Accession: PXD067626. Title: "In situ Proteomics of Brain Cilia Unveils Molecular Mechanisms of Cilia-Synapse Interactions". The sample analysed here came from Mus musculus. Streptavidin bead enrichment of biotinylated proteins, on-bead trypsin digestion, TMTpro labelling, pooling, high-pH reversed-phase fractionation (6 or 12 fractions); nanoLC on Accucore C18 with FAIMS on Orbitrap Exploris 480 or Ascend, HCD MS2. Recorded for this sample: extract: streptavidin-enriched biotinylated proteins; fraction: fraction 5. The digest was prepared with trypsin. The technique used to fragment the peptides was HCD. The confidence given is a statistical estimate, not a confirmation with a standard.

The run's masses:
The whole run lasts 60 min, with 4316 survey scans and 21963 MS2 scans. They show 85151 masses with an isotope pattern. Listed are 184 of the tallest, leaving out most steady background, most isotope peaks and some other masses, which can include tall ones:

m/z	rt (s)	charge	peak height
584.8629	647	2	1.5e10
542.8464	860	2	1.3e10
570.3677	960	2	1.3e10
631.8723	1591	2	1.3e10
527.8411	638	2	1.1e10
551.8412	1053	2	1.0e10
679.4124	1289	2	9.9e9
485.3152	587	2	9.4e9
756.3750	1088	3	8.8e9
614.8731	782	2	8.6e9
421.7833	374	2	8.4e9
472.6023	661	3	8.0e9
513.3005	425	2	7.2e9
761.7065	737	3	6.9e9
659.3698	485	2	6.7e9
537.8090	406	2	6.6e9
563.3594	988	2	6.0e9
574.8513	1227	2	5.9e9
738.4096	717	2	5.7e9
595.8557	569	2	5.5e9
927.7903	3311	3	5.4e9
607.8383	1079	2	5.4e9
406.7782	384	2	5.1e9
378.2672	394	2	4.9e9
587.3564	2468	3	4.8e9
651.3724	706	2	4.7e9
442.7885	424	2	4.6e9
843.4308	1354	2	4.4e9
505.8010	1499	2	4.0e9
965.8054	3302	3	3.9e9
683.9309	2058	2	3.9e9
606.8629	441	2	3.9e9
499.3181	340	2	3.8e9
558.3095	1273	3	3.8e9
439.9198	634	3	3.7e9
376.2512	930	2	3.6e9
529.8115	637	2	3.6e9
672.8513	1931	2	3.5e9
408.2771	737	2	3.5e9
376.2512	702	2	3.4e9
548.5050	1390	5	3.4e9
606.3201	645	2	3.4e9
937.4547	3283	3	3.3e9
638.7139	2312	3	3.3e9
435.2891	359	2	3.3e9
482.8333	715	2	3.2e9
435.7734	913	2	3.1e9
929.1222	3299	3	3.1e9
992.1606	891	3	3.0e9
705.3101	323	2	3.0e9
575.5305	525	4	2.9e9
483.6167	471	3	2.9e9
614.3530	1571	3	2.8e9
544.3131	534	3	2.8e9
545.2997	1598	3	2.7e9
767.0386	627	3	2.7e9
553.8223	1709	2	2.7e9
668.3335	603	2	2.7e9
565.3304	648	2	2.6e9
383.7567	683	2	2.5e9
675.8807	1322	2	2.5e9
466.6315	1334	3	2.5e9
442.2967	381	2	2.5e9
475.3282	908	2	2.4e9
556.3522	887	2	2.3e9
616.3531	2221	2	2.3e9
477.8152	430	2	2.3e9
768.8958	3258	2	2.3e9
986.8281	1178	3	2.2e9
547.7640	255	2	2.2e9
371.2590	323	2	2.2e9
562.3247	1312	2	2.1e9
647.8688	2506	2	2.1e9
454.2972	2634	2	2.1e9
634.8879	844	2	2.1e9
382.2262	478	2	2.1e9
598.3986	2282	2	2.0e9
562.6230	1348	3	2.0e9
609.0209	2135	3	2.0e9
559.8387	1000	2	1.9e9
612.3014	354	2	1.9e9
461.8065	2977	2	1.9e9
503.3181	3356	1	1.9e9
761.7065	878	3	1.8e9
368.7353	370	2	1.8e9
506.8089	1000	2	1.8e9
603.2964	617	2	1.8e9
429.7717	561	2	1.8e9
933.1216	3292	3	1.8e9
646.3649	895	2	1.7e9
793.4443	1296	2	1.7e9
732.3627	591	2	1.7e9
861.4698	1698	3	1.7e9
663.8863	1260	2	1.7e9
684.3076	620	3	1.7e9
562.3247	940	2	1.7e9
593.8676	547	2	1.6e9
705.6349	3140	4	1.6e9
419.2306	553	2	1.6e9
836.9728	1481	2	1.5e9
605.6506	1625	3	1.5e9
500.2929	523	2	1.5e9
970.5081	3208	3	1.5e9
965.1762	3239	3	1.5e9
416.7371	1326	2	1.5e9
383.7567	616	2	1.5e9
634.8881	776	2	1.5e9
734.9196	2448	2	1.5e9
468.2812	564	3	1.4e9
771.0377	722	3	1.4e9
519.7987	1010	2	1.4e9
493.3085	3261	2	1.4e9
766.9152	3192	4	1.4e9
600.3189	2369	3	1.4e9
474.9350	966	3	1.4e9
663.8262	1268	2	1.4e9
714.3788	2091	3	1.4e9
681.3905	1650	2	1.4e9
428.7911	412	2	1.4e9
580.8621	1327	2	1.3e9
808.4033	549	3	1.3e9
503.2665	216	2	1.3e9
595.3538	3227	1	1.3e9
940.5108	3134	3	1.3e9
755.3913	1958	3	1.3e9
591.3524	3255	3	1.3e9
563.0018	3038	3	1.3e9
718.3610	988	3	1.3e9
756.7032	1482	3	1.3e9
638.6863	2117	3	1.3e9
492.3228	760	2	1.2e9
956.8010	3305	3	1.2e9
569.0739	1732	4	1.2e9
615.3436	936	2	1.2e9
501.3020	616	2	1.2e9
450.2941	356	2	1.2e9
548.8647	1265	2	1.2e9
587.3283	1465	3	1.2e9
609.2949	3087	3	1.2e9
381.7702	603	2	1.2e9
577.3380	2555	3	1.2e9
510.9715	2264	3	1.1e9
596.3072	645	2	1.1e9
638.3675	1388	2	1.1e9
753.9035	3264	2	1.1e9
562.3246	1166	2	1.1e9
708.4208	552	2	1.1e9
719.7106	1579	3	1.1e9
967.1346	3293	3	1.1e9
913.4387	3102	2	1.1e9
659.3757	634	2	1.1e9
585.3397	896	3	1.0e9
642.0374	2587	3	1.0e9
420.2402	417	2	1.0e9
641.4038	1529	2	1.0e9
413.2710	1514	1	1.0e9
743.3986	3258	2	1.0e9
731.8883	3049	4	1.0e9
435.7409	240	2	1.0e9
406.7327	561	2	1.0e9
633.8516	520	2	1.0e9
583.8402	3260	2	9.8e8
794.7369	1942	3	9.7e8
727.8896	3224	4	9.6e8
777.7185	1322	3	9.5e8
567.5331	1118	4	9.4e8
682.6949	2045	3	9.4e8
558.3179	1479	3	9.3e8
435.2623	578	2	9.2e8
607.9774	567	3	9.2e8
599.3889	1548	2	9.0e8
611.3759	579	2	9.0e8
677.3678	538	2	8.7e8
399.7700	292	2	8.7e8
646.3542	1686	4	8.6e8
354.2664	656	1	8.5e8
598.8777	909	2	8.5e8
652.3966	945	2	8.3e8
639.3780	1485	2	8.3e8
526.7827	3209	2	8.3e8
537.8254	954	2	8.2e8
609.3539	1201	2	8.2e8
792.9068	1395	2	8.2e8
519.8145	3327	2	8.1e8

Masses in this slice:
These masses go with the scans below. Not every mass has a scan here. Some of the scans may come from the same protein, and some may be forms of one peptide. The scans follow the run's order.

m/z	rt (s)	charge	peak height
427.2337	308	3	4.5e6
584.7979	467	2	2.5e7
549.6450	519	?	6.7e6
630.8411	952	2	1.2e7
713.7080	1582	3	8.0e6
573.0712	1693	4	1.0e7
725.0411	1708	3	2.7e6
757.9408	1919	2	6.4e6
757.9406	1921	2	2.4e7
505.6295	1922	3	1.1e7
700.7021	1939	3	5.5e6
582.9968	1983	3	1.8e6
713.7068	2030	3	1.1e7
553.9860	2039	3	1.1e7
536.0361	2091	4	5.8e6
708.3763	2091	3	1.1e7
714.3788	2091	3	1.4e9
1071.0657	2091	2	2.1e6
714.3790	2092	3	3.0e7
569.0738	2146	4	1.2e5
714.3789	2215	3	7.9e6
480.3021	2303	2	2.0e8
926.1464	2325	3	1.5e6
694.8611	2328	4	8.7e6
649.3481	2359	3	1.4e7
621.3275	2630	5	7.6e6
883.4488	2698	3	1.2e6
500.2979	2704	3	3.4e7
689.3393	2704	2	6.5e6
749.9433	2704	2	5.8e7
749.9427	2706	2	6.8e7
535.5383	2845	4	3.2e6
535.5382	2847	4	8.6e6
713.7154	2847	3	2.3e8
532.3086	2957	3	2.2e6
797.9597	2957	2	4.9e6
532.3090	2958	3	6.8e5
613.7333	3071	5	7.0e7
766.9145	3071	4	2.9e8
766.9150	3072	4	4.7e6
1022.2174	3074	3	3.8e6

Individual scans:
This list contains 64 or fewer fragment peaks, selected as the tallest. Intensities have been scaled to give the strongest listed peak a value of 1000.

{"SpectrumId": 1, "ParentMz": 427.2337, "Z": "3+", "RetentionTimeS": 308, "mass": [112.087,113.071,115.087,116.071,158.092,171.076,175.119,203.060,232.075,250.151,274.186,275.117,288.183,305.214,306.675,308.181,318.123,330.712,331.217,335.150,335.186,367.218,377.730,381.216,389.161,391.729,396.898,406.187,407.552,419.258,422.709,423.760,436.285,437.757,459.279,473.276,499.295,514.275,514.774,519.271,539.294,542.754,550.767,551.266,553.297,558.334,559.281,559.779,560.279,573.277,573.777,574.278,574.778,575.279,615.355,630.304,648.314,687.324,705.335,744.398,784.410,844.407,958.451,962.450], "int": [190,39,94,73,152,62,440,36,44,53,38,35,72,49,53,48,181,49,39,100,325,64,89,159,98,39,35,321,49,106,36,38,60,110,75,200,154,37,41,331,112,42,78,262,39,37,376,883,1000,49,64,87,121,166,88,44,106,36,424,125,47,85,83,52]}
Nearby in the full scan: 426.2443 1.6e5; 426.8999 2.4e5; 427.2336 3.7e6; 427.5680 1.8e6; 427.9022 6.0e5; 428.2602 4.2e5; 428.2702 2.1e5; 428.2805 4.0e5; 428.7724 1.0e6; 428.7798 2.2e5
Shortlist:
- [TMTpro]-NRGEIAC[Carbamidomethyl]R: 0.99
Interpreted peaks:
ion	m/z
imm. R-17	112.09
y(1)-17	158.09
y(1)	175.12
b(2)^2	288.18
cleaved tag	305.21
b(3)-17^2	308.18
y(2)-17	318.12
y(2)	335.15
b(4)^2	381.22
y(3)-17	389.16
y(3)	406.19
b(1)	419.26
y(7)-17^2	422.71
b(5)^2	437.76
b(6)^2	473.28
y(4)	519.27
b(7)^2	553.30
b(2)-17	558.33
b(3)-17	615.36
y(5)-18	630.30
y(5)	648.31
y(6)-18	687.32
y(6)	705.34
b(4)-17	744.40
y(7)-17	844.41

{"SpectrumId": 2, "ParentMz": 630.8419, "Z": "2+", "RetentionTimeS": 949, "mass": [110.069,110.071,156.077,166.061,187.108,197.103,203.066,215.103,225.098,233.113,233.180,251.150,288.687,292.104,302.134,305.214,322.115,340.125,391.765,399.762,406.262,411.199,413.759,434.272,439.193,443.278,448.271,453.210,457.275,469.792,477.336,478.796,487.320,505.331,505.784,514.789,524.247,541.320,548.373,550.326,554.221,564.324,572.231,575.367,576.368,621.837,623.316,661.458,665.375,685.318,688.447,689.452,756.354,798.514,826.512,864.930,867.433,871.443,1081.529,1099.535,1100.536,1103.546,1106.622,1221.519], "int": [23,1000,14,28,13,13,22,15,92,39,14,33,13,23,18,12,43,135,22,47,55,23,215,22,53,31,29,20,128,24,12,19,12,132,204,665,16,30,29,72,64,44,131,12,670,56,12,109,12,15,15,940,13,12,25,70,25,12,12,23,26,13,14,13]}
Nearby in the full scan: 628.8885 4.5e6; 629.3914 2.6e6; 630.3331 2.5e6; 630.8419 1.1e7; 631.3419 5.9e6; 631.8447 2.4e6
Shortlist:
- [TMTpro]-TVAIHSDVD: 0.99
Interpreted peaks:
ion	m/z
imm. H	110.07
HS-28 internal	197.10
SD internal	203.07
y(2)-18	215.10
HS internal	225.10
y(2)	233.11
IH internal	251.15
SDV internal	302.13
cleaved tag	305.21
HSD-18 internal	322.12
HSD internal	340.13
b(1)	406.26
b(5)^2	413.76
HSDV internal	439.19
b(6)-18^2	448.27
IHSD internal	453.21
b(6)^2	457.28
a(2)	477.34
b(2)-18	487.32
b(2)	505.33
b(7)-18^2	505.78
b(7)^2	514.79
a(3)	548.37
y(5)-18	554.22
b(8)^2	564.32
y(5)	572.23
b(3)	576.37
precursor-18^2	621.84
a(4)	661.46
y(6)	685.32
b(4)	689.45
y(7)	756.35
a(5)	798.51
b(5)	826.51

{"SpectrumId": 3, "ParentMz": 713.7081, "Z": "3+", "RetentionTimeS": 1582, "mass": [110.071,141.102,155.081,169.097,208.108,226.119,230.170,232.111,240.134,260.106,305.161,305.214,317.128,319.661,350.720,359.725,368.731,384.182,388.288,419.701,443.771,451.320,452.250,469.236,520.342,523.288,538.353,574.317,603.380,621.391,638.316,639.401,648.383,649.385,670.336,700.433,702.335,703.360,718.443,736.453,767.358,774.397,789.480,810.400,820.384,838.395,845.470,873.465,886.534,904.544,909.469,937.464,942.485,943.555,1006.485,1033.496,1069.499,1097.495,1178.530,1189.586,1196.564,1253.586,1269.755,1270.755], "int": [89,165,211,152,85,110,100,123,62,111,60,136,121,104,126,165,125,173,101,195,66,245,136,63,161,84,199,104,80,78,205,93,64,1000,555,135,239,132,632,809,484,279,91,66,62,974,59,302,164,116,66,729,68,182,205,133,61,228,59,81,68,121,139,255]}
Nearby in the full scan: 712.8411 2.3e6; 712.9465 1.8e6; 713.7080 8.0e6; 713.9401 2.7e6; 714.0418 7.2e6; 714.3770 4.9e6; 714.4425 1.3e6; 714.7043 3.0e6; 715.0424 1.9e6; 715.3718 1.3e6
Shortlist: no reliable match

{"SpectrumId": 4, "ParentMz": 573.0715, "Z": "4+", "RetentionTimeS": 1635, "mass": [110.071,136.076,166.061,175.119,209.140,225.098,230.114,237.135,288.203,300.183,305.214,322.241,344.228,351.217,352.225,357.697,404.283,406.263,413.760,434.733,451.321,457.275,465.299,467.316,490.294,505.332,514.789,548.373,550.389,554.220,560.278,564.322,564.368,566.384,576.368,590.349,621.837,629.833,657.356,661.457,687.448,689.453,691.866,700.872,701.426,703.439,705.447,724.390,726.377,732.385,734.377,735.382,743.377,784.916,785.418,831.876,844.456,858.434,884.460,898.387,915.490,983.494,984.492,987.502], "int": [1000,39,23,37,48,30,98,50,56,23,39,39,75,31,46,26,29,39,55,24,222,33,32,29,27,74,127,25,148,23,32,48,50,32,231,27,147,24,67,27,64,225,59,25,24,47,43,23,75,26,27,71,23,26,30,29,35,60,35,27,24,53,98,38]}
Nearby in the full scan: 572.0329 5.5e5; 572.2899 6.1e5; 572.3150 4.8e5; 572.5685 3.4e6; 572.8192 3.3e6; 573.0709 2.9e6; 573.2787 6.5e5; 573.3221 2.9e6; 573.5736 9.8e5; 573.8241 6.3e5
Against scan 2, this peptide measures about 1028.59 Da heavier. Shared peaks include that scan's b(1), b(2), b(3), b(4), b(5)^2, b(6)^2, b(7)^2 and b(8)^2.
Shortlist:
- [TMTpro]-TVAIHSDVDASSVH[Oxidation]VK[TMTpro]: 0.70
Interpreted peaks:
ion	m/z
imm. H	110.07
HS internal	225.10
cleaved tag	305.21
y(3)^2	352.23
b(1)	406.26
b(5)^2	413.76
y(1)	451.32
b(6)^2	457.28
b(2)	505.33
b(7)^2	514.79
a(3)	548.37
y(2)	550.39
b(8)^2	564.32
b(3)	576.37
b(9)^2	621.84
b(10)^2	657.36
a(4)	661.46
b(4)	689.45
b(11)-18^2	691.87
b(11)^2	700.87
y(3)	703.44
y(11)^2	732.39
b(12)-18^2	735.38
b(13)-18^2	784.92
b(13)-18^2 isotope	785.42
y(14)-17^2	884.46

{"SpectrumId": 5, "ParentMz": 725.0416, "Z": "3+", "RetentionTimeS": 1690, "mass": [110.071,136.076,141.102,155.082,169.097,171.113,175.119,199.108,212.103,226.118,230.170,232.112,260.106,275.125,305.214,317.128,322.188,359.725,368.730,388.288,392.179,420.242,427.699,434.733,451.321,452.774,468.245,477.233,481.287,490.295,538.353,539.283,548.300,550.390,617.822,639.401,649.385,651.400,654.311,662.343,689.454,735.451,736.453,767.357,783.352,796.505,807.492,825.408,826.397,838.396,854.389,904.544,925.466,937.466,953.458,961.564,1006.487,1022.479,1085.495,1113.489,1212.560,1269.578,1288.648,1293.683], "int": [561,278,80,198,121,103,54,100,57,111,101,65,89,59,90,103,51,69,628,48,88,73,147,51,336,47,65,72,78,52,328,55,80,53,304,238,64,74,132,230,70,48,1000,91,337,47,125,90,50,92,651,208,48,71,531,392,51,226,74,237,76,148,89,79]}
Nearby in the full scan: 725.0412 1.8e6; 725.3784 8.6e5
Shortlist:
- [TMTpro]-M[Dioxidation]ADEAVC[Carbamidomethyl]VGPAPTSK[TMTpro]: 0.90
Interpreted peaks:
ion	m/z
PA-28 internal	141.10
GP internal	155.08
PA internal	169.10
AV internal	171.11
PT internal	199.11
GPA internal	226.12
VC[Carbamidomethyl]-28 internal	232.11
VC[Carbamidomethyl] internal	260.11
cleaved tag	305.21
C[Carbamidomethyl]VG internal	317.13
y(4)-18^2	359.73
y(4)^2	368.73
y(1)	451.32
y(6)^2	452.77
b(1)	468.25
y(7)^2	481.29
y(2)	538.35
b(2)	539.28
y(3)	639.40
b(3)	654.31
y(4)	736.45
b(4)	783.35
y(5)	807.49
a(5)	826.40
b(5)	854.39
y(6)	904.54
a(6)	925.47
b(6)	953.46
y(7)	961.56
a(7)	1085.50
b(7)	1113.49
b(8)	1212.56
b(9)	1269.58

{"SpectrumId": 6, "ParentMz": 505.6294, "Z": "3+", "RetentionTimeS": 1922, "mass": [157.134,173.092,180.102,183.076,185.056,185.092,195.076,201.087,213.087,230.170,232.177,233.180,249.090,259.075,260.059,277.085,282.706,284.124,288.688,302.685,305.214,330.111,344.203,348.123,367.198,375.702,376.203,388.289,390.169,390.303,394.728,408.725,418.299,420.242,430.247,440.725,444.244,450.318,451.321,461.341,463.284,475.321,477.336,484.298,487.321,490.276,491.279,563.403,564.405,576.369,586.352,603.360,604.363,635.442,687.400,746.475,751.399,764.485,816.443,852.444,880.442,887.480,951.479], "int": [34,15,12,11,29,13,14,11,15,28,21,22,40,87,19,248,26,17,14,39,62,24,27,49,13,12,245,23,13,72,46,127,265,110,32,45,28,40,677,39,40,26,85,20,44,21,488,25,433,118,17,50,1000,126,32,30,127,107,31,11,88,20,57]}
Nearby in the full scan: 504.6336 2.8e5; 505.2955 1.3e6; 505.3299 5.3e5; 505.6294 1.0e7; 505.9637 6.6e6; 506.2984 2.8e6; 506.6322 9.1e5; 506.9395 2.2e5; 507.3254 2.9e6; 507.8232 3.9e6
Shortlist:
- [TMTpro]-DAIM[Oxidation]EAIK[TMTpro]: 0.99
Interpreted peaks:
ion	m/z
EA-28 internal	173.09
EA-18 internal	183.08
EA internal	201.09
M[Oxidation]E-28 internal	249.09
M[Oxidation]E-18 internal	259.08
M[Oxidation]E internal	277.09
y(2)^2	282.71
cleaved tag	305.21
M[Oxidation]EA-18 internal	330.11
M[Oxidation]EA internal	348.12
IM[Oxidation]E internal	390.17
b(1)	420.24
y(1)	451.32
a(2)	463.28
precursor-64^3	484.30
b(2)	491.28
y(2)	564.41
a(3)	576.37
b(3)-18	586.35
b(3)	604.36
y(3)	635.44
b(4)-64	687.40
y(4)-18	746.48
b(4)	751.40
y(4)	764.49
b(5)-64	816.44
a(5)	852.44
b(5)	880.44
b(6)-64	887.48
b(6)	951.48

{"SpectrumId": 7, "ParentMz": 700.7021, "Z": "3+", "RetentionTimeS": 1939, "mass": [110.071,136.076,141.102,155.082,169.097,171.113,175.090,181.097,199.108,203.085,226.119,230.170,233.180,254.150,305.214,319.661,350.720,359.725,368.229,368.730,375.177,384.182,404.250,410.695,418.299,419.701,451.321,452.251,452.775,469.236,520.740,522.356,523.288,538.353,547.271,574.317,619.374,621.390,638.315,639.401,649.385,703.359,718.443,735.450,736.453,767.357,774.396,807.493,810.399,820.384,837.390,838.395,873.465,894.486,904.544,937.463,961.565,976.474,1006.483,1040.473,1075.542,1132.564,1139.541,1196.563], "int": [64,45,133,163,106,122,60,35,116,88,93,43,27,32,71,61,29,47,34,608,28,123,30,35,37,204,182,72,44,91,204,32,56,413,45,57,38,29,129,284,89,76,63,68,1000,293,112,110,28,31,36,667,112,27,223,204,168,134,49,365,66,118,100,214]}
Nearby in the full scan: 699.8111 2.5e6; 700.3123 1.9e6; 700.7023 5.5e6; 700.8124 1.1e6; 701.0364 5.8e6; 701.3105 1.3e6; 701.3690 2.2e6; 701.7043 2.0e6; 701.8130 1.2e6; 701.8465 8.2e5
Relative to scan 5, this peptide measures about 73.02 Da lighter. Shared peaks include scan 5's y(2), y(3), y(4), y(4)^2, y(5), y(6), y(6)^2 and y(7). Shifted by that mass: scan 5's b(7) to 1040.47, b(8) to 1139.54, b(9) to 1196.56.
Shortlist:
- [TMTpro]-M[Oxidation]ADEAVCVGPAPTSK[TMTpro]: 0.99
Interpreted peaks:
ion	m/z
PA-28 internal	141.10
GP internal	155.08
PA internal	169.10
AV internal	171.11
VC-28 internal	175.09
PT-18 internal	181.10
PT internal	199.11
VC internal	203.09
GPA internal	226.12
VGP internal	254.15
cleaved tag	305.21
y(4)-18^2	359.73
y(4)^2	368.73
y(5)^2	404.25
y(1)	451.32
b(1)	452.25
y(6)^2	452.78
b(2)	523.29
y(2)	538.35
b(3)-64	574.32
y(3)-18	621.39
b(3)	638.32
y(3)	639.40
b(4)-64	703.36
y(4)-18	718.44
y(4)	736.45
b(4)	767.36
b(5)-64	774.40
y(5)	807.49
a(5)	810.40
b(5)-18	820.38
b(5)	838.40
b(6)-64	873.47
y(6)	904.54
b(6)	937.46
y(7)	961.57
b(7)-64	976.47
b(7)	1040.47
b(8)-64	1075.54
b(9)-64	1132.56
b(8)	1139.54
b(9)	1196.56

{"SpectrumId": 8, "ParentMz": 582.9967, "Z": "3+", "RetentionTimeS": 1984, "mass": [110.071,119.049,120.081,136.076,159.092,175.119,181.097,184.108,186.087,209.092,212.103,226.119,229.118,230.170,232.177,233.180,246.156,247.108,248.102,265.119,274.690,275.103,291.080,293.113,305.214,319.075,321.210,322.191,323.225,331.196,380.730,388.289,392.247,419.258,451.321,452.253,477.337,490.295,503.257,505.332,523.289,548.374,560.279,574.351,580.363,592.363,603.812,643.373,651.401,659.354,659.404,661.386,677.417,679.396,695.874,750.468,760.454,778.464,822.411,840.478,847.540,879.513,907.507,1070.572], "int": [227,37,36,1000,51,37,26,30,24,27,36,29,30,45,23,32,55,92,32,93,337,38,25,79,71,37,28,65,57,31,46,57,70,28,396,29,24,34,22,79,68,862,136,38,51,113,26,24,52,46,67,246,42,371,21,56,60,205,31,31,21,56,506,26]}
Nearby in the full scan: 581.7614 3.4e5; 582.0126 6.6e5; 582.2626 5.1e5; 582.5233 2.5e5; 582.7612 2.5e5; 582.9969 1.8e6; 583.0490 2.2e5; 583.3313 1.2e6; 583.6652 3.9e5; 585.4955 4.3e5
Shortlist:
- [TMTpro]-SLSSVEYEPK[TMTpro]: 0.99
Interpreted peaks:
ion	m/z
imm. Y	136.08
VE internal	229.12
EY-28 internal	265.12
y(2)^2	274.69
EY-18 internal	275.10
EY internal	293.11
cleaved tag	305.21
b(1)	392.25
y(1)	451.32
a(2)	477.34
b(2)	505.33
y(2)	548.37
b(3)-18	574.35
b(3)	592.36
a(4)	651.40
y(3)-18	659.40
b(4)-18	661.39
y(3)	677.42
b(4)	679.40
a(5)	750.47
b(5)-18	760.45
b(5)	778.46
y(4)	840.48
a(6)	879.51
b(6)	907.51
b(7)	1070.57

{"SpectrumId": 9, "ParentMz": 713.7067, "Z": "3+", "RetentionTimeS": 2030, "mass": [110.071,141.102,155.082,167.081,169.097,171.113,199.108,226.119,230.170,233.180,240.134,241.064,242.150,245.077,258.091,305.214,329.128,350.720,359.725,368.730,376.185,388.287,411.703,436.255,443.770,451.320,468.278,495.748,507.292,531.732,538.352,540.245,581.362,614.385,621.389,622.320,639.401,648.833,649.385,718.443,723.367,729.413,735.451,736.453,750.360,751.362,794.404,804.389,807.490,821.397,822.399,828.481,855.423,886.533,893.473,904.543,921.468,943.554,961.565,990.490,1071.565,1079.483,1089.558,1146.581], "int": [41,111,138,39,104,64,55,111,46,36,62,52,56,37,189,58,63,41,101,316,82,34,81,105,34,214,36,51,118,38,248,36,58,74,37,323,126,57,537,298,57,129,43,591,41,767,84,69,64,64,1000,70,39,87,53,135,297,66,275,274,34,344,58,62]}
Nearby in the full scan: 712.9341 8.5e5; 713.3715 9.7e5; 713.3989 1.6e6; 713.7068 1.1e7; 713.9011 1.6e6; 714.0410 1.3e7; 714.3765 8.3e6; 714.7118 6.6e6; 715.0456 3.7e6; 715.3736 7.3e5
Relative to scan 7, the neutral mass is about 39.01 Da heavier. The peaks in common include that scan's y(1), y(2), y(3), y(4), y(4)^2, y(5), y(6) and y(7). Moved by the same mass: scan 7's b(7) to 1079.48.
Shortlist:
- [TMTpro]-M[Oxidation]AD[Dehydrated]EAVC[Carbamidomethyl]VGPAPTSK[TMTpro]: 0.50
- [TMTpro]-M[Oxidation]ADE[Dehydrated]AVC[Carbamidomethyl]VGPAPTSK[TMTpro]: 0.35
The fragments leave the site open.
Interpreted peaks (first sequence):
ion	m/z
GPA internal	226.12
cleaved tag	305.21
y(4)-18^2	359.73
y(4)^2	368.73
y(6)-18^2	443.77
y(1)	451.32
y(2)	538.35
y(3)-18	621.39
y(3)	639.40
y(4)-18	718.44
y(4)	736.45
y(5)	807.49
y(6)-18	886.53
y(6)	904.54
y(7)-18	943.55
y(7)	961.57
b(7)	1079.48

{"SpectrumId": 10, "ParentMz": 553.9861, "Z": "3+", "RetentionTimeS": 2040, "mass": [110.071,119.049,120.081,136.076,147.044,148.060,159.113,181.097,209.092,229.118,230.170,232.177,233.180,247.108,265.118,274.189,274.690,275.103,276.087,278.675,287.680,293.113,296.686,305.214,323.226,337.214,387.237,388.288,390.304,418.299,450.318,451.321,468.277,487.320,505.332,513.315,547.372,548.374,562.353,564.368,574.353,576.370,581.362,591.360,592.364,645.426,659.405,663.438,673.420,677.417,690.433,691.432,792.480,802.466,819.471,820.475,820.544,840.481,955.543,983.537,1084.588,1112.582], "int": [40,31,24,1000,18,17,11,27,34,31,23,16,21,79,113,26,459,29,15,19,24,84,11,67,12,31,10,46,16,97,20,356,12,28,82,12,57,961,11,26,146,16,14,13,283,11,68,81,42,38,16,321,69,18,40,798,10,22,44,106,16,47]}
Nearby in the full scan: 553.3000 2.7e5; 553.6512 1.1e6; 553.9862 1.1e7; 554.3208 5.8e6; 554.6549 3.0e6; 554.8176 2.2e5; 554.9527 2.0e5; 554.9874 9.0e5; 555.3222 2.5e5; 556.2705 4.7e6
Against scan 8, this peptide measures about 87.03 Da lighter. Recurring here: that scan's y(1), y(2), y(2)^2, y(3) and y(4). Shifted by that mass: scan 8's b(2) to 418.30 (b(1) here), b(3) to 505.33 (b(2) here), b(4) to 592.36 (b(3) here), b(5) to 691.43 (b(4) here), b(6) to 820.48 (b(5) here).
Shortlist:
- [TMTpro]-LSSVEYEPK[TMTpro]: 0.99
Interpreted peaks:
ion	m/z
imm. Y	136.08
VE internal	229.12
EY-28 internal	265.12
y(2)^2	274.69
EY-18 internal	275.10
EY internal	293.11
cleaved tag	305.21
a(1)	390.30
b(1)	418.30
y(1)	451.32
b(2)-18	487.32
b(2)	505.33
y(2)	548.37
a(3)	564.37
b(3)-18	574.35
b(3)	592.36
y(3)-18	659.41
a(4)	663.44
b(4)-18	673.42
y(3)	677.42
b(4)	691.43
a(5)	792.48
b(5)-18	802.47
b(5)	820.48
y(4)	840.48
a(6)	955.54
b(6)	983.54
a(7)	1084.59
b(7)	1112.58

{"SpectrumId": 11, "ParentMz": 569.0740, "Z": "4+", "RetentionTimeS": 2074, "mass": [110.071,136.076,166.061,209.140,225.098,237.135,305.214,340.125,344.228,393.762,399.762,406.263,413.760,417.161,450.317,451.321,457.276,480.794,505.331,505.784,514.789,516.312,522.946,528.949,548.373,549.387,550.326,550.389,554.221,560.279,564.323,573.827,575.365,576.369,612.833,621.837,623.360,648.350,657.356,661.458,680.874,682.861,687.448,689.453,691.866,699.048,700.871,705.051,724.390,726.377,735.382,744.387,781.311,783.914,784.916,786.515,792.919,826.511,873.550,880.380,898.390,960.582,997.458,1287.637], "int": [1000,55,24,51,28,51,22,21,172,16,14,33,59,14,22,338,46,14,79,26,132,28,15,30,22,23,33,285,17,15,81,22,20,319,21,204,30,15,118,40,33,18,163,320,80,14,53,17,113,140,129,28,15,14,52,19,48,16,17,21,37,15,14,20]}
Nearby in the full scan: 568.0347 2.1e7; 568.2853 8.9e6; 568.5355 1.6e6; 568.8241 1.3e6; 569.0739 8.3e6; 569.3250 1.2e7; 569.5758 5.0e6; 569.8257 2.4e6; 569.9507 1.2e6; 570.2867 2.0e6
Against scan 2, the neutral mass is about 1012.60 Da heavier. Recurring here: that scan's b(2), b(3), b(4), b(5), b(5)^2, b(6)^2, b(7)^2 and b(8)^2.
Shortlist:
- [TMTpro]-TVAIHSDVDASSVHVK[TMTpro]: 0.99
Interpreted peaks:
ion	m/z
imm. H	110.07
VH-28 internal	209.14
HS internal	225.10
VH internal	237.14
cleaved tag	305.21
HSD internal	340.13
y(3)^2	344.23
y(4)^2	393.76
b(1)	406.26
b(5)^2	413.76
SDVD internal	417.16
y(1)	451.32
b(6)^2	457.28
y(6)^2	480.79
b(2)	505.33
b(7)-18^2	505.78
b(7)^2	514.79
y(7)^2	516.31
y(12)^3	528.95
a(3)	548.37
y(2)	550.39
b(8)^2	564.32
y(8)^2	573.83
b(3)	576.37
b(9)-18^2	612.83
b(9)^2	621.84
y(9)^2	623.36
b(10)-18^2	648.35
b(10)^2	657.36
a(4)	661.46
y(10)^2	680.87
y(3)	687.45
b(4)	689.45
b(11)-18^2	691.87
b(11)^2	700.87
y(11)^2	724.39
b(12)-18^2	735.38
b(12)^2	744.39
y(12)-18^2	783.91
b(13)-18^2	784.92
y(4)	786.52
y(12)^2	792.92
b(5)	826.51
y(5)	873.55
y(6)	960.58

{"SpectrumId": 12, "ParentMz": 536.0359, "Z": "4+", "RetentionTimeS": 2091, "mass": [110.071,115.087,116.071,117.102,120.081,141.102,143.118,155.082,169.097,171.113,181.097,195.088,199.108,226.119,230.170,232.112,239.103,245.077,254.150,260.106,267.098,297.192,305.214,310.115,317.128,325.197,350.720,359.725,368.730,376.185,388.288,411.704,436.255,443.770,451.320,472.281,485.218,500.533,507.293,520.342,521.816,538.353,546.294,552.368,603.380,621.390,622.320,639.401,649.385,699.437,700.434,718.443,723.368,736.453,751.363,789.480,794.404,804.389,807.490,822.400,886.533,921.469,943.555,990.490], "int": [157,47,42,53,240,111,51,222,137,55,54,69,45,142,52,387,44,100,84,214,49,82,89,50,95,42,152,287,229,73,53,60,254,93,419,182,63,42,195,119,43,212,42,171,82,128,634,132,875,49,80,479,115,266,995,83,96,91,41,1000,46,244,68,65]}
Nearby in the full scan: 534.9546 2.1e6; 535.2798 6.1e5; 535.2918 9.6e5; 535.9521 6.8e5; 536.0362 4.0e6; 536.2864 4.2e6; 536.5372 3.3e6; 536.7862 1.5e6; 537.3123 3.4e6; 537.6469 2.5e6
Relative to scan 5, the neutral mass is about 31.99 Da lighter. Shared peaks include that scan's y(1), y(2), y(3), y(4), y(4)^2 and y(5). Shifted by that mass: scan 5's b(1) to 436.26, b(2) to 507.29, b(3) to 622.32, b(4) to 751.36, b(5) to 822.40.
Shortlist:
- [TMTpro]-MADEAVC[Carbamidomethyl]VGPAPTSK[TMTpro]: 0.99
Interpreted peaks:
ion	m/z
PA-28 internal	141.10
AV-28 internal	143.12
GP internal	155.08
PA internal	169.10
AV internal	171.11
PT-18 internal	181.10
PT internal	199.11
GPA internal	226.12
VC[Carbamidomethyl]-28 internal	232.11
DE internal	245.08
VGP internal	254.15
VC[Carbamidomethyl] internal	260.11
cleaved tag	305.21
C[Carbamidomethyl]VG internal	317.13
y(4)-18^2	359.73
y(4)^2	368.73
b(1)	436.26
y(6)-18^2	443.77
y(1)	451.32
y(7)-18^2	472.28
b(2)	507.29
y(2)-18	520.34
y(8)-18^2	521.82
y(2)	538.35
y(3)-18	621.39
b(3)	622.32
y(3)	639.40
y(4)-18	718.44
a(4)	723.37
y(4)	736.45
b(4)	751.36
y(5)-18	789.48
a(5)	794.40
b(5)-18	804.39
y(5)	807.49
b(5)	822.40
y(6)-18	886.53
b(6)	921.47
y(7)-18	943.56

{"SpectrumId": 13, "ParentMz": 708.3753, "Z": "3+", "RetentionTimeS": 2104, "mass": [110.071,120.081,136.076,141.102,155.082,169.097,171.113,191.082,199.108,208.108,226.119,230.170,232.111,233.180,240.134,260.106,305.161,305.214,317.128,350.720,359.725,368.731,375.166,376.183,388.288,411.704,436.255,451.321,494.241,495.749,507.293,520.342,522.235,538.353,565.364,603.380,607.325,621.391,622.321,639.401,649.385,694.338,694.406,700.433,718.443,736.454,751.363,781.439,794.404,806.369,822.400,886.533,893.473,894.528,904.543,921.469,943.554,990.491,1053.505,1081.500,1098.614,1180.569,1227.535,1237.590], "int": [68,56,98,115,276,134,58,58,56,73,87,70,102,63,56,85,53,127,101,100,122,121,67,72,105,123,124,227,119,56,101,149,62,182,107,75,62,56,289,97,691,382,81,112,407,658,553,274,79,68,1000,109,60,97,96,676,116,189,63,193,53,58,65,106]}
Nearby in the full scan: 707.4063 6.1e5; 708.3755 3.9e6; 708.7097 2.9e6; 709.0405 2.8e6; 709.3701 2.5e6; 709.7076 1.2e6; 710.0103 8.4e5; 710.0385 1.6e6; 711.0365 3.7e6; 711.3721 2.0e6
Shortlist: unknown

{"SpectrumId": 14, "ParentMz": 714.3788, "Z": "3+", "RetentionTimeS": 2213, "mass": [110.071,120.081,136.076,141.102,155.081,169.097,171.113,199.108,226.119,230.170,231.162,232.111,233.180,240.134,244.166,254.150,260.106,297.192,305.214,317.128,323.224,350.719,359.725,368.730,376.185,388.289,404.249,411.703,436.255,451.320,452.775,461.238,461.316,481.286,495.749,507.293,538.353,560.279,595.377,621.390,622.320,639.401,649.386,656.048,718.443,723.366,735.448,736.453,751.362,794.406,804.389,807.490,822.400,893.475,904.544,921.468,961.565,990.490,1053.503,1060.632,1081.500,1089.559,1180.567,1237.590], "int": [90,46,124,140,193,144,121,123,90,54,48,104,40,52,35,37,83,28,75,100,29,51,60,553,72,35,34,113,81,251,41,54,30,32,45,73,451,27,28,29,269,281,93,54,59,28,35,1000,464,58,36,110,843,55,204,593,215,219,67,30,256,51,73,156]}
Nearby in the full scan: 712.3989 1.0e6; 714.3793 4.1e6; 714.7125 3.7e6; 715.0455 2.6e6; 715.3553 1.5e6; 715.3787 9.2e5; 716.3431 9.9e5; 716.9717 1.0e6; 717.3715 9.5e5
The same neutral mass as scan 12, in a different charge state, but 2 min later. Recurring here: scan 12's b(5), b(6), y(1), y(2), y(3), y(4), y(4)^2 and y(5).
Shortlist:
- [TMTpro]-MADEAVC[Carbamidomethyl]VGPAPTSK[TMTpro]: 0.99
Interpreted peaks:
ion	m/z
PA-28 internal	141.10
GP internal	155.08
PA internal	169.10
AV internal	171.11
PT internal	199.11
GPA internal	226.12
VC[Carbamidomethyl]-28 internal	232.11
VGP internal	254.15
VC[Carbamidomethyl] internal	260.11
cleaved tag	305.21
C[Carbamidomethyl]VG internal	317.13
y(4)-18^2	359.73
y(4)^2	368.73
y(5)^2	404.25
b(1)	436.26
y(1)	451.32
y(6)^2	452.78
y(7)^2	481.29
b(2)	507.29
y(2)	538.35
y(3)-18	621.39
b(3)	622.32
y(3)	639.40
y(4)-18	718.44
a(4)	723.37
y(4)	736.45
b(4)	751.36
a(5)	794.41
b(5)-18	804.39
y(5)	807.49
b(5)	822.40
a(6)	893.48
y(6)	904.54
b(6)	921.47
y(7)	961.57
a(7)	1053.50
y(8)	1060.63
b(7)	1081.50
b(8)	1180.57
b(9)	1237.59

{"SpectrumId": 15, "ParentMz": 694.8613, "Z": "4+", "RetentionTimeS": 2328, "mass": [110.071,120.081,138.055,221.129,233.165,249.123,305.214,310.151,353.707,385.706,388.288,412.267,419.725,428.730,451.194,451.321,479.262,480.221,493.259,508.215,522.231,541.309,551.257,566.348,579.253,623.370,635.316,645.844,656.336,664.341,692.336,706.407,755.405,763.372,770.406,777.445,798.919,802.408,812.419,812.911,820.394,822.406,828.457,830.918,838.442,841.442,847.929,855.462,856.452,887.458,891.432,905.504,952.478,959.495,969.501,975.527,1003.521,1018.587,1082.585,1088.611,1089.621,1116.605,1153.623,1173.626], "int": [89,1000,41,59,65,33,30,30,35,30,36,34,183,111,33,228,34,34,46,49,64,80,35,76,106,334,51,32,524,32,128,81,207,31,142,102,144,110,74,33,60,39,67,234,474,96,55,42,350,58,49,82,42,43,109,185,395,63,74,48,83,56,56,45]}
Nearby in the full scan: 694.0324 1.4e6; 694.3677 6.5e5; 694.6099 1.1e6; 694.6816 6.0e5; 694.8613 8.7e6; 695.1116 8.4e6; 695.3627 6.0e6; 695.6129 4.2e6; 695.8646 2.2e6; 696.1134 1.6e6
Shortlist:
- RLAAEDVTFIGPDTHAIQAM[Oxidation]GDK[TMTpro]: 0.99
Interpreted peaks:
ion	m/z
imm. H	110.07
imm. F	120.08
TF-28 internal	221.13
TF internal	249.12
cleaved tag	305.21
THA internal	310.15
y(4)-64^2	353.71
y(4)^2	385.71
b(4)	412.27
b(8)-18^2	419.73
b(8)^2	428.73
PDTH internal	451.19
y(1)	451.32
b(9)-18^2	493.26
PDTHA internal	522.23
b(5)	541.31
y(2)	566.35
y(3)	623.37
PDTHAI internal	635.32
y(9)^2	645.84
b(6)	656.34
y(4)-64	706.41
b(7)	755.41
y(4)	770.41
y(5)-64	777.45
y(13)-64^2	798.92
y(12)^2	802.41
y(13)-17^2	822.41
a(8)	828.46
y(13)^2	830.92
b(8)-18	838.44
y(5)	841.44
b(16)^2	847.93
y(14)-64^2	855.46
b(8)	856.45
y(14)^2	887.46
y(6)-64	905.50
y(6)-17	952.48
b(18)-18^2	959.50
y(6)	969.50
a(9)	975.53
b(9)	1003.52
y(7)-64	1018.59
y(7)	1082.59
a(10)	1088.61
y(8)-64	1089.62
b(10)	1116.61
y(8)	1153.62
b(11)	1173.63

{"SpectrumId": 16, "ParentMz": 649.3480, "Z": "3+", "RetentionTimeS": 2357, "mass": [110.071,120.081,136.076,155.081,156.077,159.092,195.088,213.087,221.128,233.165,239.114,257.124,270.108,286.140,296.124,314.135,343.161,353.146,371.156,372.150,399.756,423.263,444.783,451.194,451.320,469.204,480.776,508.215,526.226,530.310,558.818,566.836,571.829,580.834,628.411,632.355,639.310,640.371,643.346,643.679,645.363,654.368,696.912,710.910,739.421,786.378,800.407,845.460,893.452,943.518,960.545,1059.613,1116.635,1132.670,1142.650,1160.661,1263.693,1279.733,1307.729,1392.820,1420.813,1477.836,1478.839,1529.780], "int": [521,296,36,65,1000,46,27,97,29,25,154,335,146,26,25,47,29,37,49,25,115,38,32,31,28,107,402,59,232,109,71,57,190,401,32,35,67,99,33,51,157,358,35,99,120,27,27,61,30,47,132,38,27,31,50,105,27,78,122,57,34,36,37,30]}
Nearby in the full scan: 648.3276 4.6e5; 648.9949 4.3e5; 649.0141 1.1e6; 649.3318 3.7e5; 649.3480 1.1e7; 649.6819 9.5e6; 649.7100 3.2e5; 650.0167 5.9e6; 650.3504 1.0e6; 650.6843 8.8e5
Shortlist:
- [TMTpro]-RLAAEDVTFIGPDTH: 0.99
Interpreted peaks:
ion	m/z
imm. H	110.07
imm. F	120.08
GP internal	155.08
y(1)	156.08
PD internal	213.09
y(2)-18	239.11
y(2)	257.12
GPD internal	270.11
PDT-18 internal	296.12
PDT internal	314.14
GPDT internal	371.16
y(3)	372.15
b(5)^2	423.26
y(4)-18	451.19
y(4)	469.20
b(6)^2	480.78
y(5)-18	508.22
y(5)	526.23
b(7)^2	530.31
b(8)-18^2	571.83
b(8)^2	580.83
b(3)-17	628.41
y(6)	639.31
precursor-18^3	643.35
precursor-17^3	643.68
b(9)-18^2	645.36
b(9)^2	654.37
b(10)^2	710.91
b(11)^2	739.42
y(7)	786.38
b(13)^2	845.46
b(6)-17	943.52
b(6)	960.55
b(7)	1059.61
a(8)	1132.67
b(8)-18	1142.65
b(8)	1160.66
a(9)	1279.73
b(9)	1307.73
a(10)	1392.82
b(10)	1420.81
b(11)	1477.84
b(11) isotope	1478.84

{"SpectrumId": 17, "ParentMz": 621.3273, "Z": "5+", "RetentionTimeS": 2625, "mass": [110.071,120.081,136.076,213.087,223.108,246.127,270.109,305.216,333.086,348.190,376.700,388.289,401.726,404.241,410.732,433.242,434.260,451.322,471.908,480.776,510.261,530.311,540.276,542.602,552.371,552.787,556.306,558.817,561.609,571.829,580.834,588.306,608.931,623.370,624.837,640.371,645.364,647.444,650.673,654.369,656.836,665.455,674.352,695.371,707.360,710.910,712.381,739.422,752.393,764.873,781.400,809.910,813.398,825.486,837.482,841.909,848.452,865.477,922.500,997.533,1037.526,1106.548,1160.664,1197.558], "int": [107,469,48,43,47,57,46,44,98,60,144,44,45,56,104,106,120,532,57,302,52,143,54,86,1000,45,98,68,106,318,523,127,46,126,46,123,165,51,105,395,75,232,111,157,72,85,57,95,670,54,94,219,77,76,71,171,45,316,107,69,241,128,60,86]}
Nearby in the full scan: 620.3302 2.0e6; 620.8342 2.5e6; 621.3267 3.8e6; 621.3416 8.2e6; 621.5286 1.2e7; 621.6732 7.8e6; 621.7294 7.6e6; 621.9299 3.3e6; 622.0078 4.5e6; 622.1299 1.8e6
Relative to scan 16, this peptide measures about 1156.58 Da heavier. Recurring here: that scan's b(6)^2, b(7)^2, b(8), b(8)^2, b(9)^2, b(10)^2 and b(11)^2.
Shortlist:
- [TMTpro]-RLAAEDVTFIGPDTHAIQAM[Oxidation]GDK[TMTpro] with a sodium ion in place of a proton (+21.982 Da); the site is not settled: 0.85
Interpreted peaks:
ion	m/z
imm. H	110.07
imm. F	120.08
PD internal	213.09
GPD internal	270.11
cleaved tag	305.22
VTF internal	348.19
y(1)	451.32
y(10)^3	471.91
b(6)^2	480.78
b(7)^2	530.31
y(12)^3	542.60
y(7)^2	552.79
y(8)-64^2	556.31
y(13)^3	561.61
b(8)-18^2	571.83
b(8)^2	580.83
y(8)^2	588.31
y(9)-64^2	624.84
b(9)-18^2	645.36
b(9)^2	654.37
y(9)^2	656.84
y(10)^2	707.36
b(10)^2	710.91
b(11)^2	739.42
y(11)^2	764.87
y(12)-64^2	781.40
y(13)-64^2	809.91
y(12)^2	813.40
y(13)^2	841.91
b(8)	1160.66

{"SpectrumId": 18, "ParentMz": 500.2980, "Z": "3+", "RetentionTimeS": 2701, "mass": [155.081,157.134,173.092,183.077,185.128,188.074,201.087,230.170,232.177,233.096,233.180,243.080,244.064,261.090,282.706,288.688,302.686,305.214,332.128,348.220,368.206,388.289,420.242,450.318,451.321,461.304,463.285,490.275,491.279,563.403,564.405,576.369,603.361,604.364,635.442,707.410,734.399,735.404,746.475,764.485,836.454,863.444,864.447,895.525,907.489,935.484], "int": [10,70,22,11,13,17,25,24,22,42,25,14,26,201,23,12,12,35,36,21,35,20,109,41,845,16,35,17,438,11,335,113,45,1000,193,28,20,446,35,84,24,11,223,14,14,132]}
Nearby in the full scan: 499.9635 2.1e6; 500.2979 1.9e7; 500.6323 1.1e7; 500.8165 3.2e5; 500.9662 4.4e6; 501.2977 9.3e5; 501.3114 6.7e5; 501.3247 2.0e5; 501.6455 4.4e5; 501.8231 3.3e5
Against scan 6, this peptide measures about 15.99 Da lighter. Shared peaks include that scan's b(1), b(2), b(3), y(1), y(2), y(2)^2, y(3) and y(4). Moved by the same mass: scan 6's b(4) to 735.40, b(5) to 864.45, b(6) to 935.48.
Shortlist:
- [TMTpro]-DAIMEAIK[TMTpro]: 0.99
Interpreted peaks:
ion	m/z
AI-28 internal	157.13
EA-28 internal	173.09
EA-18 internal	183.08
AI internal	185.13
EA internal	201.09
ME-28 internal	233.10
ME-18 internal	243.08
ME internal	261.09
y(2)^2	282.71
cleaved tag	305.21
MEA internal	332.13
b(1)	420.24
y(1)	451.32
a(2)	463.29
b(2)	491.28
y(2)	564.41
a(3)	576.37
b(3)	604.36
y(3)	635.44
a(4)	707.41
b(4)	735.40
y(4)-18	746.48
y(4)	764.49
a(5)	836.45
b(5)	864.45
y(5)	895.53
a(6)	907.49
b(6)	935.48

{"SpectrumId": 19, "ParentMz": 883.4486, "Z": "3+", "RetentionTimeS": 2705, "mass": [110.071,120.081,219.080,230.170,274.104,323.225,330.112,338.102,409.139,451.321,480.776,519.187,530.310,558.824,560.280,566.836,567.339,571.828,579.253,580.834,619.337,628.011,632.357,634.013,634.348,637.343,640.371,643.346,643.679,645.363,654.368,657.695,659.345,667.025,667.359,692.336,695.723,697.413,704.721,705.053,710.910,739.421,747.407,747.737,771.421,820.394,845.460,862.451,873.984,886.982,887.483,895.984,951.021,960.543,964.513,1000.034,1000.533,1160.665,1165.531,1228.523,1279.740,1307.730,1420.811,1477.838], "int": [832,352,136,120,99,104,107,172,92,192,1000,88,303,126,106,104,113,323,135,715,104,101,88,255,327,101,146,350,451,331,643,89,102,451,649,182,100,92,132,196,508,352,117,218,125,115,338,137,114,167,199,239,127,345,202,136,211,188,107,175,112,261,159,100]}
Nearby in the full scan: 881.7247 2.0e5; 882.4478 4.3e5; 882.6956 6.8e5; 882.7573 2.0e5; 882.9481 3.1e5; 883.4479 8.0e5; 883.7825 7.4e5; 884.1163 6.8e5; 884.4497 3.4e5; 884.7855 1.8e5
Against scan 17, the neutral mass is about 454.28 Da lighter. Recurring here: that scan's b(6)^2, b(7)^2, b(8), b(8)^2, b(9)^2, b(10)^2 and b(11)^2.
Shortlist:
- [TMTpro]-RLAAEDVTFIGPDTHAIQAM[Oxidation]GD: 0.99
Interpreted peaks:
ion	m/z
imm. H	110.07
imm. F	120.08
AM[Oxidation] internal	219.08
y(3)-64	274.10
b(3)^2	323.23
y(3)	338.10
y(4)	409.14
b(6)^2	480.78
y(5)-18	519.19
b(7)^2	530.31
b(8)-18^2	571.83
b(8)^2	580.83
b(9)-18^2	645.36
b(9)^2	654.37
b(10)^2	710.91
b(11)^2	739.42
b(13)^2	845.46
b(14)-18^2	886.98
b(14)-18^2 isotope	887.48
b(14)^2	895.98
b(6)	960.54
b(15)^2	964.51
b(16)^2	1000.03
b(16)^2 isotope	1000.53
b(8)	1160.67
y(12)	1228.52
a(9)	1279.74
b(9)	1307.73
b(10)	1420.81
b(11)	1477.84

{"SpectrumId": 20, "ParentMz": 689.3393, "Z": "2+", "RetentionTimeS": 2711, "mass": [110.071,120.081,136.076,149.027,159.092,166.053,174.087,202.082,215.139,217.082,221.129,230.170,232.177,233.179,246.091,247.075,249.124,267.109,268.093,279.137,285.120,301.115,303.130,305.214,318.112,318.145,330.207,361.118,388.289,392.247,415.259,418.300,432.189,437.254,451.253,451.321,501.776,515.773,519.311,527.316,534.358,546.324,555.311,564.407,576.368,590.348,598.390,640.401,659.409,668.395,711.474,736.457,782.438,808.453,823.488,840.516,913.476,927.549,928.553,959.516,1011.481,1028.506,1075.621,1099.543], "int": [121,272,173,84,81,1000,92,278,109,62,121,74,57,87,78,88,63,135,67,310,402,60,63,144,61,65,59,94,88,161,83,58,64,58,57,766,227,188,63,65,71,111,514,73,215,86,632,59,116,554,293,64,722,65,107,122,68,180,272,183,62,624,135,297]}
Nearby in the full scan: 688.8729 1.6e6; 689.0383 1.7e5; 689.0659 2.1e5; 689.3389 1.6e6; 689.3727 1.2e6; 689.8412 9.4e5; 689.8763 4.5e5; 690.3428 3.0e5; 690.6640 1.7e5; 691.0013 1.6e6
Shortlist:
- [TMTpro]-SYLNMDAIM[Oxidation]: 0.99
Interpreted peaks:
ion	m/z
imm. Y	136.08
y(1)	166.05
y(2)-64	215.14
y(2)	279.14
cleaved tag	305.21
MDA internal	318.11
NMD internal	361.12
b(1)	392.25
a(2)	527.32
b(2)	555.31
a(3)	640.40
b(3)	668.40
b(4)	782.44
b(5)	913.48
b(6)-17	1011.48
b(6)	1028.51
b(7)	1099.54

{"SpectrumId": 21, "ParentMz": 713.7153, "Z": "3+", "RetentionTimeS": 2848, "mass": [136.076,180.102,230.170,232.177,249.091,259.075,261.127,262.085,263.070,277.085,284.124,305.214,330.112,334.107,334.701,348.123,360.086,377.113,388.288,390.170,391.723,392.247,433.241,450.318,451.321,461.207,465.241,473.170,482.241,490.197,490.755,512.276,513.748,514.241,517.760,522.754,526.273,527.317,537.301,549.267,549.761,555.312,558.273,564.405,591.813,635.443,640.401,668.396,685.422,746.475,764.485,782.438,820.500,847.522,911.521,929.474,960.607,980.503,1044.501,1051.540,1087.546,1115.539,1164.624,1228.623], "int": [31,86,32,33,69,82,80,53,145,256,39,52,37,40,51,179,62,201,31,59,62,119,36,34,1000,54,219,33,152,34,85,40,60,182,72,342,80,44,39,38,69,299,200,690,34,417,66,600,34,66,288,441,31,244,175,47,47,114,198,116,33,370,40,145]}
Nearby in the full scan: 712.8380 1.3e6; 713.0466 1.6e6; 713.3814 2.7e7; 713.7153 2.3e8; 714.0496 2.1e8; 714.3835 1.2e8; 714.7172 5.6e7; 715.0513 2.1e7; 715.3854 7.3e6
Compared with scan 6, this peptide measures about 624.26 Da heavier. Recurring here: scan 6's y(1), y(2), y(3) and y(4). Moved by the same mass: scan 6's b(1) to 1044.50 (b(6) here), b(2) to 1115.54 (b(7) here), b(3) to 1228.62 (b(8) here).
Shortlist:
- [TMTpro]-SYLNM[Oxidation]DAIM[Oxidation]EAIK[TMTpro]: 0.99
Interpreted peaks:
ion	m/z
imm. Y	136.08
M[Oxidation]E-28 internal	249.09
M[Oxidation]E-18 internal	259.08
IM[Oxidation] internal	261.13
NM[Oxidation] internal	262.09
M[Oxidation]D internal	263.07
M[Oxidation]E internal	277.09
cleaved tag	305.21
M[Oxidation]EA-18 internal	330.11
M[Oxidation]DA internal	334.11
M[Oxidation]EA internal	348.12
NM[Oxidation]D internal	377.11
IM[Oxidation]E internal	390.17
b(1)	392.25
y(1)	451.32
AIM[Oxidation]E internal	461.21
LNM[Oxidation]D internal	490.20
a(2)	527.32
b(2)-18	537.30
b(2)	555.31
y(2)	564.41
y(3)	635.44
a(3)	640.40
b(3)	668.40
y(4)-18	746.48
y(4)	764.49
b(4)	782.44
y(5)-64	847.52
y(5)	911.52
b(5)	929.47
y(6)-64	960.61
b(6)-64	980.50
b(6)	1044.50
b(7)-64	1051.54
a(7)	1087.55
b(7)	1115.54
b(8)-64	1164.62
b(8)	1228.62

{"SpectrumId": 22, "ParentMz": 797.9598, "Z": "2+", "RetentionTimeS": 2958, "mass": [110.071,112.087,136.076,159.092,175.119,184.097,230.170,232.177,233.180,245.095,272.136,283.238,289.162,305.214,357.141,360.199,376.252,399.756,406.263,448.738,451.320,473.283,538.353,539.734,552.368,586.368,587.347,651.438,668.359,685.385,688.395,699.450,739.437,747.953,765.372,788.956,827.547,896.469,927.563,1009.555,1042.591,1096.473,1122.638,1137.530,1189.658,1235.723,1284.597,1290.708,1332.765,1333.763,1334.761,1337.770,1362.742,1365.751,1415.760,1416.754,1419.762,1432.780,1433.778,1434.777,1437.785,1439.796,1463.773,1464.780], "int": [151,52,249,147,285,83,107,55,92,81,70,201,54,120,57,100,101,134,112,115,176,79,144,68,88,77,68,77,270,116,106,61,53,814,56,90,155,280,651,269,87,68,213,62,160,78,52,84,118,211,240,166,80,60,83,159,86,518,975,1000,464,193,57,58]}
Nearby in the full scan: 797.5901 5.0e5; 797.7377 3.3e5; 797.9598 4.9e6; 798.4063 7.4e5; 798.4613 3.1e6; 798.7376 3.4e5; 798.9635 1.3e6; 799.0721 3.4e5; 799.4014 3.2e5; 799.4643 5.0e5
Shortlist:
- [TMTpro]-TFDK[Succinyl]ILIANR: 0.90
Interpreted peaks:
ion	m/z
imm. R-17	112.09
y(1)	175.12
y(2)-17	272.14
y(2)	289.16
cleaved tag	305.21
y(3)	360.20
b(1)	406.26
y(4)	473.28
y(5)	586.37
b(3)	668.36
y(6)	699.45
precursor-18^2	788.96
b(4)	896.47
y(7)	927.56
b(5)	1009.56
y(8)	1042.59
b(6)	1122.64
y(9)	1189.66
b(7)	1235.72

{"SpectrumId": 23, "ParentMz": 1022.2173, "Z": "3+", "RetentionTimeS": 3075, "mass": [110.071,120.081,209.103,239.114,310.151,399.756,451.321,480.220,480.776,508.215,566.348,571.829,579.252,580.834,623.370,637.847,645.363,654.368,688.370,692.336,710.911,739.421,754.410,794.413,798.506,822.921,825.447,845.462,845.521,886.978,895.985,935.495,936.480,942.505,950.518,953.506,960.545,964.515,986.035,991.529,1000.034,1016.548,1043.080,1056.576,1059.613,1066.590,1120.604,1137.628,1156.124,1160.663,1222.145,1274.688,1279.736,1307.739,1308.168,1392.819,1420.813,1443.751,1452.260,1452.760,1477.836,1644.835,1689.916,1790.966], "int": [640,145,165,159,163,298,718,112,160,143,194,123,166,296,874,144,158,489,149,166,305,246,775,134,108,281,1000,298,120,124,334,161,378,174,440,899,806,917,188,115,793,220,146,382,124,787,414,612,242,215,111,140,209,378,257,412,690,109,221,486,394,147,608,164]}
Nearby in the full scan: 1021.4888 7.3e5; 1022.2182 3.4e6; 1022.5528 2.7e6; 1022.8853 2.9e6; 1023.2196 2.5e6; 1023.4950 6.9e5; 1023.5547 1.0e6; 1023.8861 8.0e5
Compared with scan 15, the neutral mass is about 288.21 Da heavier. Recurring here: that scan's y(1), y(2) and y(3).
Shortlist:
- [TMTpro]-RLAAEDVTFIGPDTHAIQAMGDK[TMTpro]: 0.99
Interpreted peaks:
ion	m/z
imm. H	110.07
imm. F	120.08
HA internal	209.10
TH internal	239.11
THA internal	310.15
y(1)	451.32
b(6)^2	480.78
y(2)	566.35
b(8)-18^2	571.83
b(8)^2	580.83
y(3)	623.37
y(9)^2	637.85
b(9)-18^2	645.36
b(9)^2	654.37
y(10)^2	688.37
b(10)^2	710.91
b(11)^2	739.42
y(4)	754.41
y(12)^2	794.41
y(13)^2	822.92
y(5)	825.45
b(13)^2	845.46
b(5)	845.52
b(14)-18^2	886.98
b(14)^2	895.99
y(6)-18	935.50
y(6)-17	936.48
y(6)	953.51
b(6)	960.55
b(15)^2	964.52
b(16)-17^2	991.53
b(16)^2	1000.03
precursor-17^3	1016.55
b(17)^2	1056.58
b(7)	1059.61
y(7)	1066.59
b(18)^2	1120.60
y(8)	1137.63
b(19)^2	1156.12
b(8)	1160.66
y(9)	1274.69
a(9)	1279.74
b(9)	1307.74
a(10)	1392.82
b(10)	1420.81
b(11)	1477.84
y(13)	1644.84
b(13)	1689.92
b(14)	1790.97

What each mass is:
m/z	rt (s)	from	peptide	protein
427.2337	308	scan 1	[TMTpro]-NRGEIAC[Carbamidomethyl]R	Pcca (or a close relative)
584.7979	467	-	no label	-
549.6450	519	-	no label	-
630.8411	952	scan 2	[TMTpro]-TVAIHSDVD	Pcca
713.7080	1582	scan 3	no label	-
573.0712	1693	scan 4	[TMTpro]-TVAIHSDVDASSVH[Oxidation]VK[TMTpro] (uncertain)	Pcca, if the peptide is right
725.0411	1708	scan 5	[TMTpro]-M[Dioxidation]ADEAVC[Carbamidomethyl]VGPAPTSK[TMTpro]	Pcca
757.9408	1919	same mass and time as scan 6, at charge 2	[TMTpro]-DAIM[Oxidation]EAIK[TMTpro]	Pcca
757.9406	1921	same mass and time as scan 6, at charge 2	[TMTpro]-DAIM[Oxidation]EAIK[TMTpro]	Pcca
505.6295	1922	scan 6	[TMTpro]-DAIM[Oxidation]EAIK[TMTpro]	Pcca
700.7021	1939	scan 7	[TMTpro]-M[Oxidation]ADEAVCVGPAPTSK[TMTpro]	Pcca
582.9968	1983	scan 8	[TMTpro]-SLSSVEYEPK[TMTpro]	Pcca
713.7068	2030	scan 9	[TMTpro]-M[Oxidation]AD[Dehydrated]EAVC[Carbamidomethyl]VGPAPTSK[TMTpro] (site uncertain)	Pcca
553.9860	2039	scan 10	[TMTpro]-LSSVEYEPK[TMTpro]	Pcca
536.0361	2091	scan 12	[TMTpro]-MADEAVC[Carbamidomethyl]VGPAPTSK[TMTpro]	Pcca
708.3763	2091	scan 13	no label	-
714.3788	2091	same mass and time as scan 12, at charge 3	[TMTpro]-MADEAVC[Carbamidomethyl]VGPAPTSK[TMTpro]	Pcca
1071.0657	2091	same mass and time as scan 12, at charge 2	[TMTpro]-MADEAVC[Carbamidomethyl]VGPAPTSK[TMTpro]	Pcca
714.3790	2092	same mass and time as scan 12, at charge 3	[TMTpro]-MADEAVC[Carbamidomethyl]VGPAPTSK[TMTpro]	Pcca
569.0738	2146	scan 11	[TMTpro]-TVAIHSDVDASSVHVK[TMTpro]	Pcca
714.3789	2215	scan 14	[TMTpro]-MADEAVC[Carbamidomethyl]VGPAPTSK[TMTpro]	Pcca
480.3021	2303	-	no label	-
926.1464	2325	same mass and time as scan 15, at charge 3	RLAAEDVTFIGPDTHAIQAM[Oxidation]GDK[TMTpro]	Pcca
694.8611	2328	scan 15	RLAAEDVTFIGPDTHAIQAM[Oxidation]GDK[TMTpro]	Pcca
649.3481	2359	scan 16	[TMTpro]-RLAAEDVTFIGPDTH	Pcca
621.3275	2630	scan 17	[TMTpro]-RLAAEDVTFIGPDTHAIQAM[Oxidation]GDK[TMTpro] plus a sodium ion in place of a proton (+21.982 Da), site not determined	Pcca
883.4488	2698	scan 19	[TMTpro]-RLAAEDVTFIGPDTHAIQAM[Oxidation]GD	Pcca
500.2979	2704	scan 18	[TMTpro]-DAIMEAIK[TMTpro]	Pcca
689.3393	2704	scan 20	[TMTpro]-SYLNMDAIM[Oxidation]	Pcca
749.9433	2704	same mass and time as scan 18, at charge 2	[TMTpro]-DAIMEAIK[TMTpro]	Pcca
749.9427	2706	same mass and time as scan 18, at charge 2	[TMTpro]-DAIMEAIK[TMTpro]	Pcca
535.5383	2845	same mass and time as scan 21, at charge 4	[TMTpro]-SYLNM[Oxidation]DAIM[Oxidation]EAIK[TMTpro]	Pcca
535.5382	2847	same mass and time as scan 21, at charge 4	[TMTpro]-SYLNM[Oxidation]DAIM[Oxidation]EAIK[TMTpro]	Pcca
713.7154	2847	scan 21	[TMTpro]-SYLNM[Oxidation]DAIM[Oxidation]EAIK[TMTpro]	Pcca
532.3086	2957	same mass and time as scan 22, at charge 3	[TMTpro]-TFDK[Succinyl]ILIANR	Pcca
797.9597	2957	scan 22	[TMTpro]-TFDK[Succinyl]ILIANR	Pcca
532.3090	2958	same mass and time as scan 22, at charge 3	[TMTpro]-TFDK[Succinyl]ILIANR	Pcca
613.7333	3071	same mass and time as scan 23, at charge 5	[TMTpro]-RLAAEDVTFIGPDTHAIQAMGDK[TMTpro]	Pcca
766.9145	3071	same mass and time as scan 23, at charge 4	[TMTpro]-RLAAEDVTFIGPDTHAIQAMGDK[TMTpro]	Pcca
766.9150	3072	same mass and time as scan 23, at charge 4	[TMTpro]-RLAAEDVTFIGPDTHAIQAMGDK[TMTpro]	Pcca
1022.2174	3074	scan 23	[TMTpro]-RLAAEDVTFIGPDTHAIQAMGDK[TMTpro]	Pcca

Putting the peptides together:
- Scans 1, 2, 5, 6, 7, 8, 9, 10, 11, 12, 14, 15, 16, 17, 18, 19, 20, 21, 22 and 23: 13 peptides of Propionyl-CoA carboxylase alpha chain, mitochondrial (Pcca, Q91ZA3). These scans cover residues 46-55, 58-73, 85-128 and 151-173 of its 724 residues. 1 of the peptides could also come from a close relative. Scan 4 may belong here too.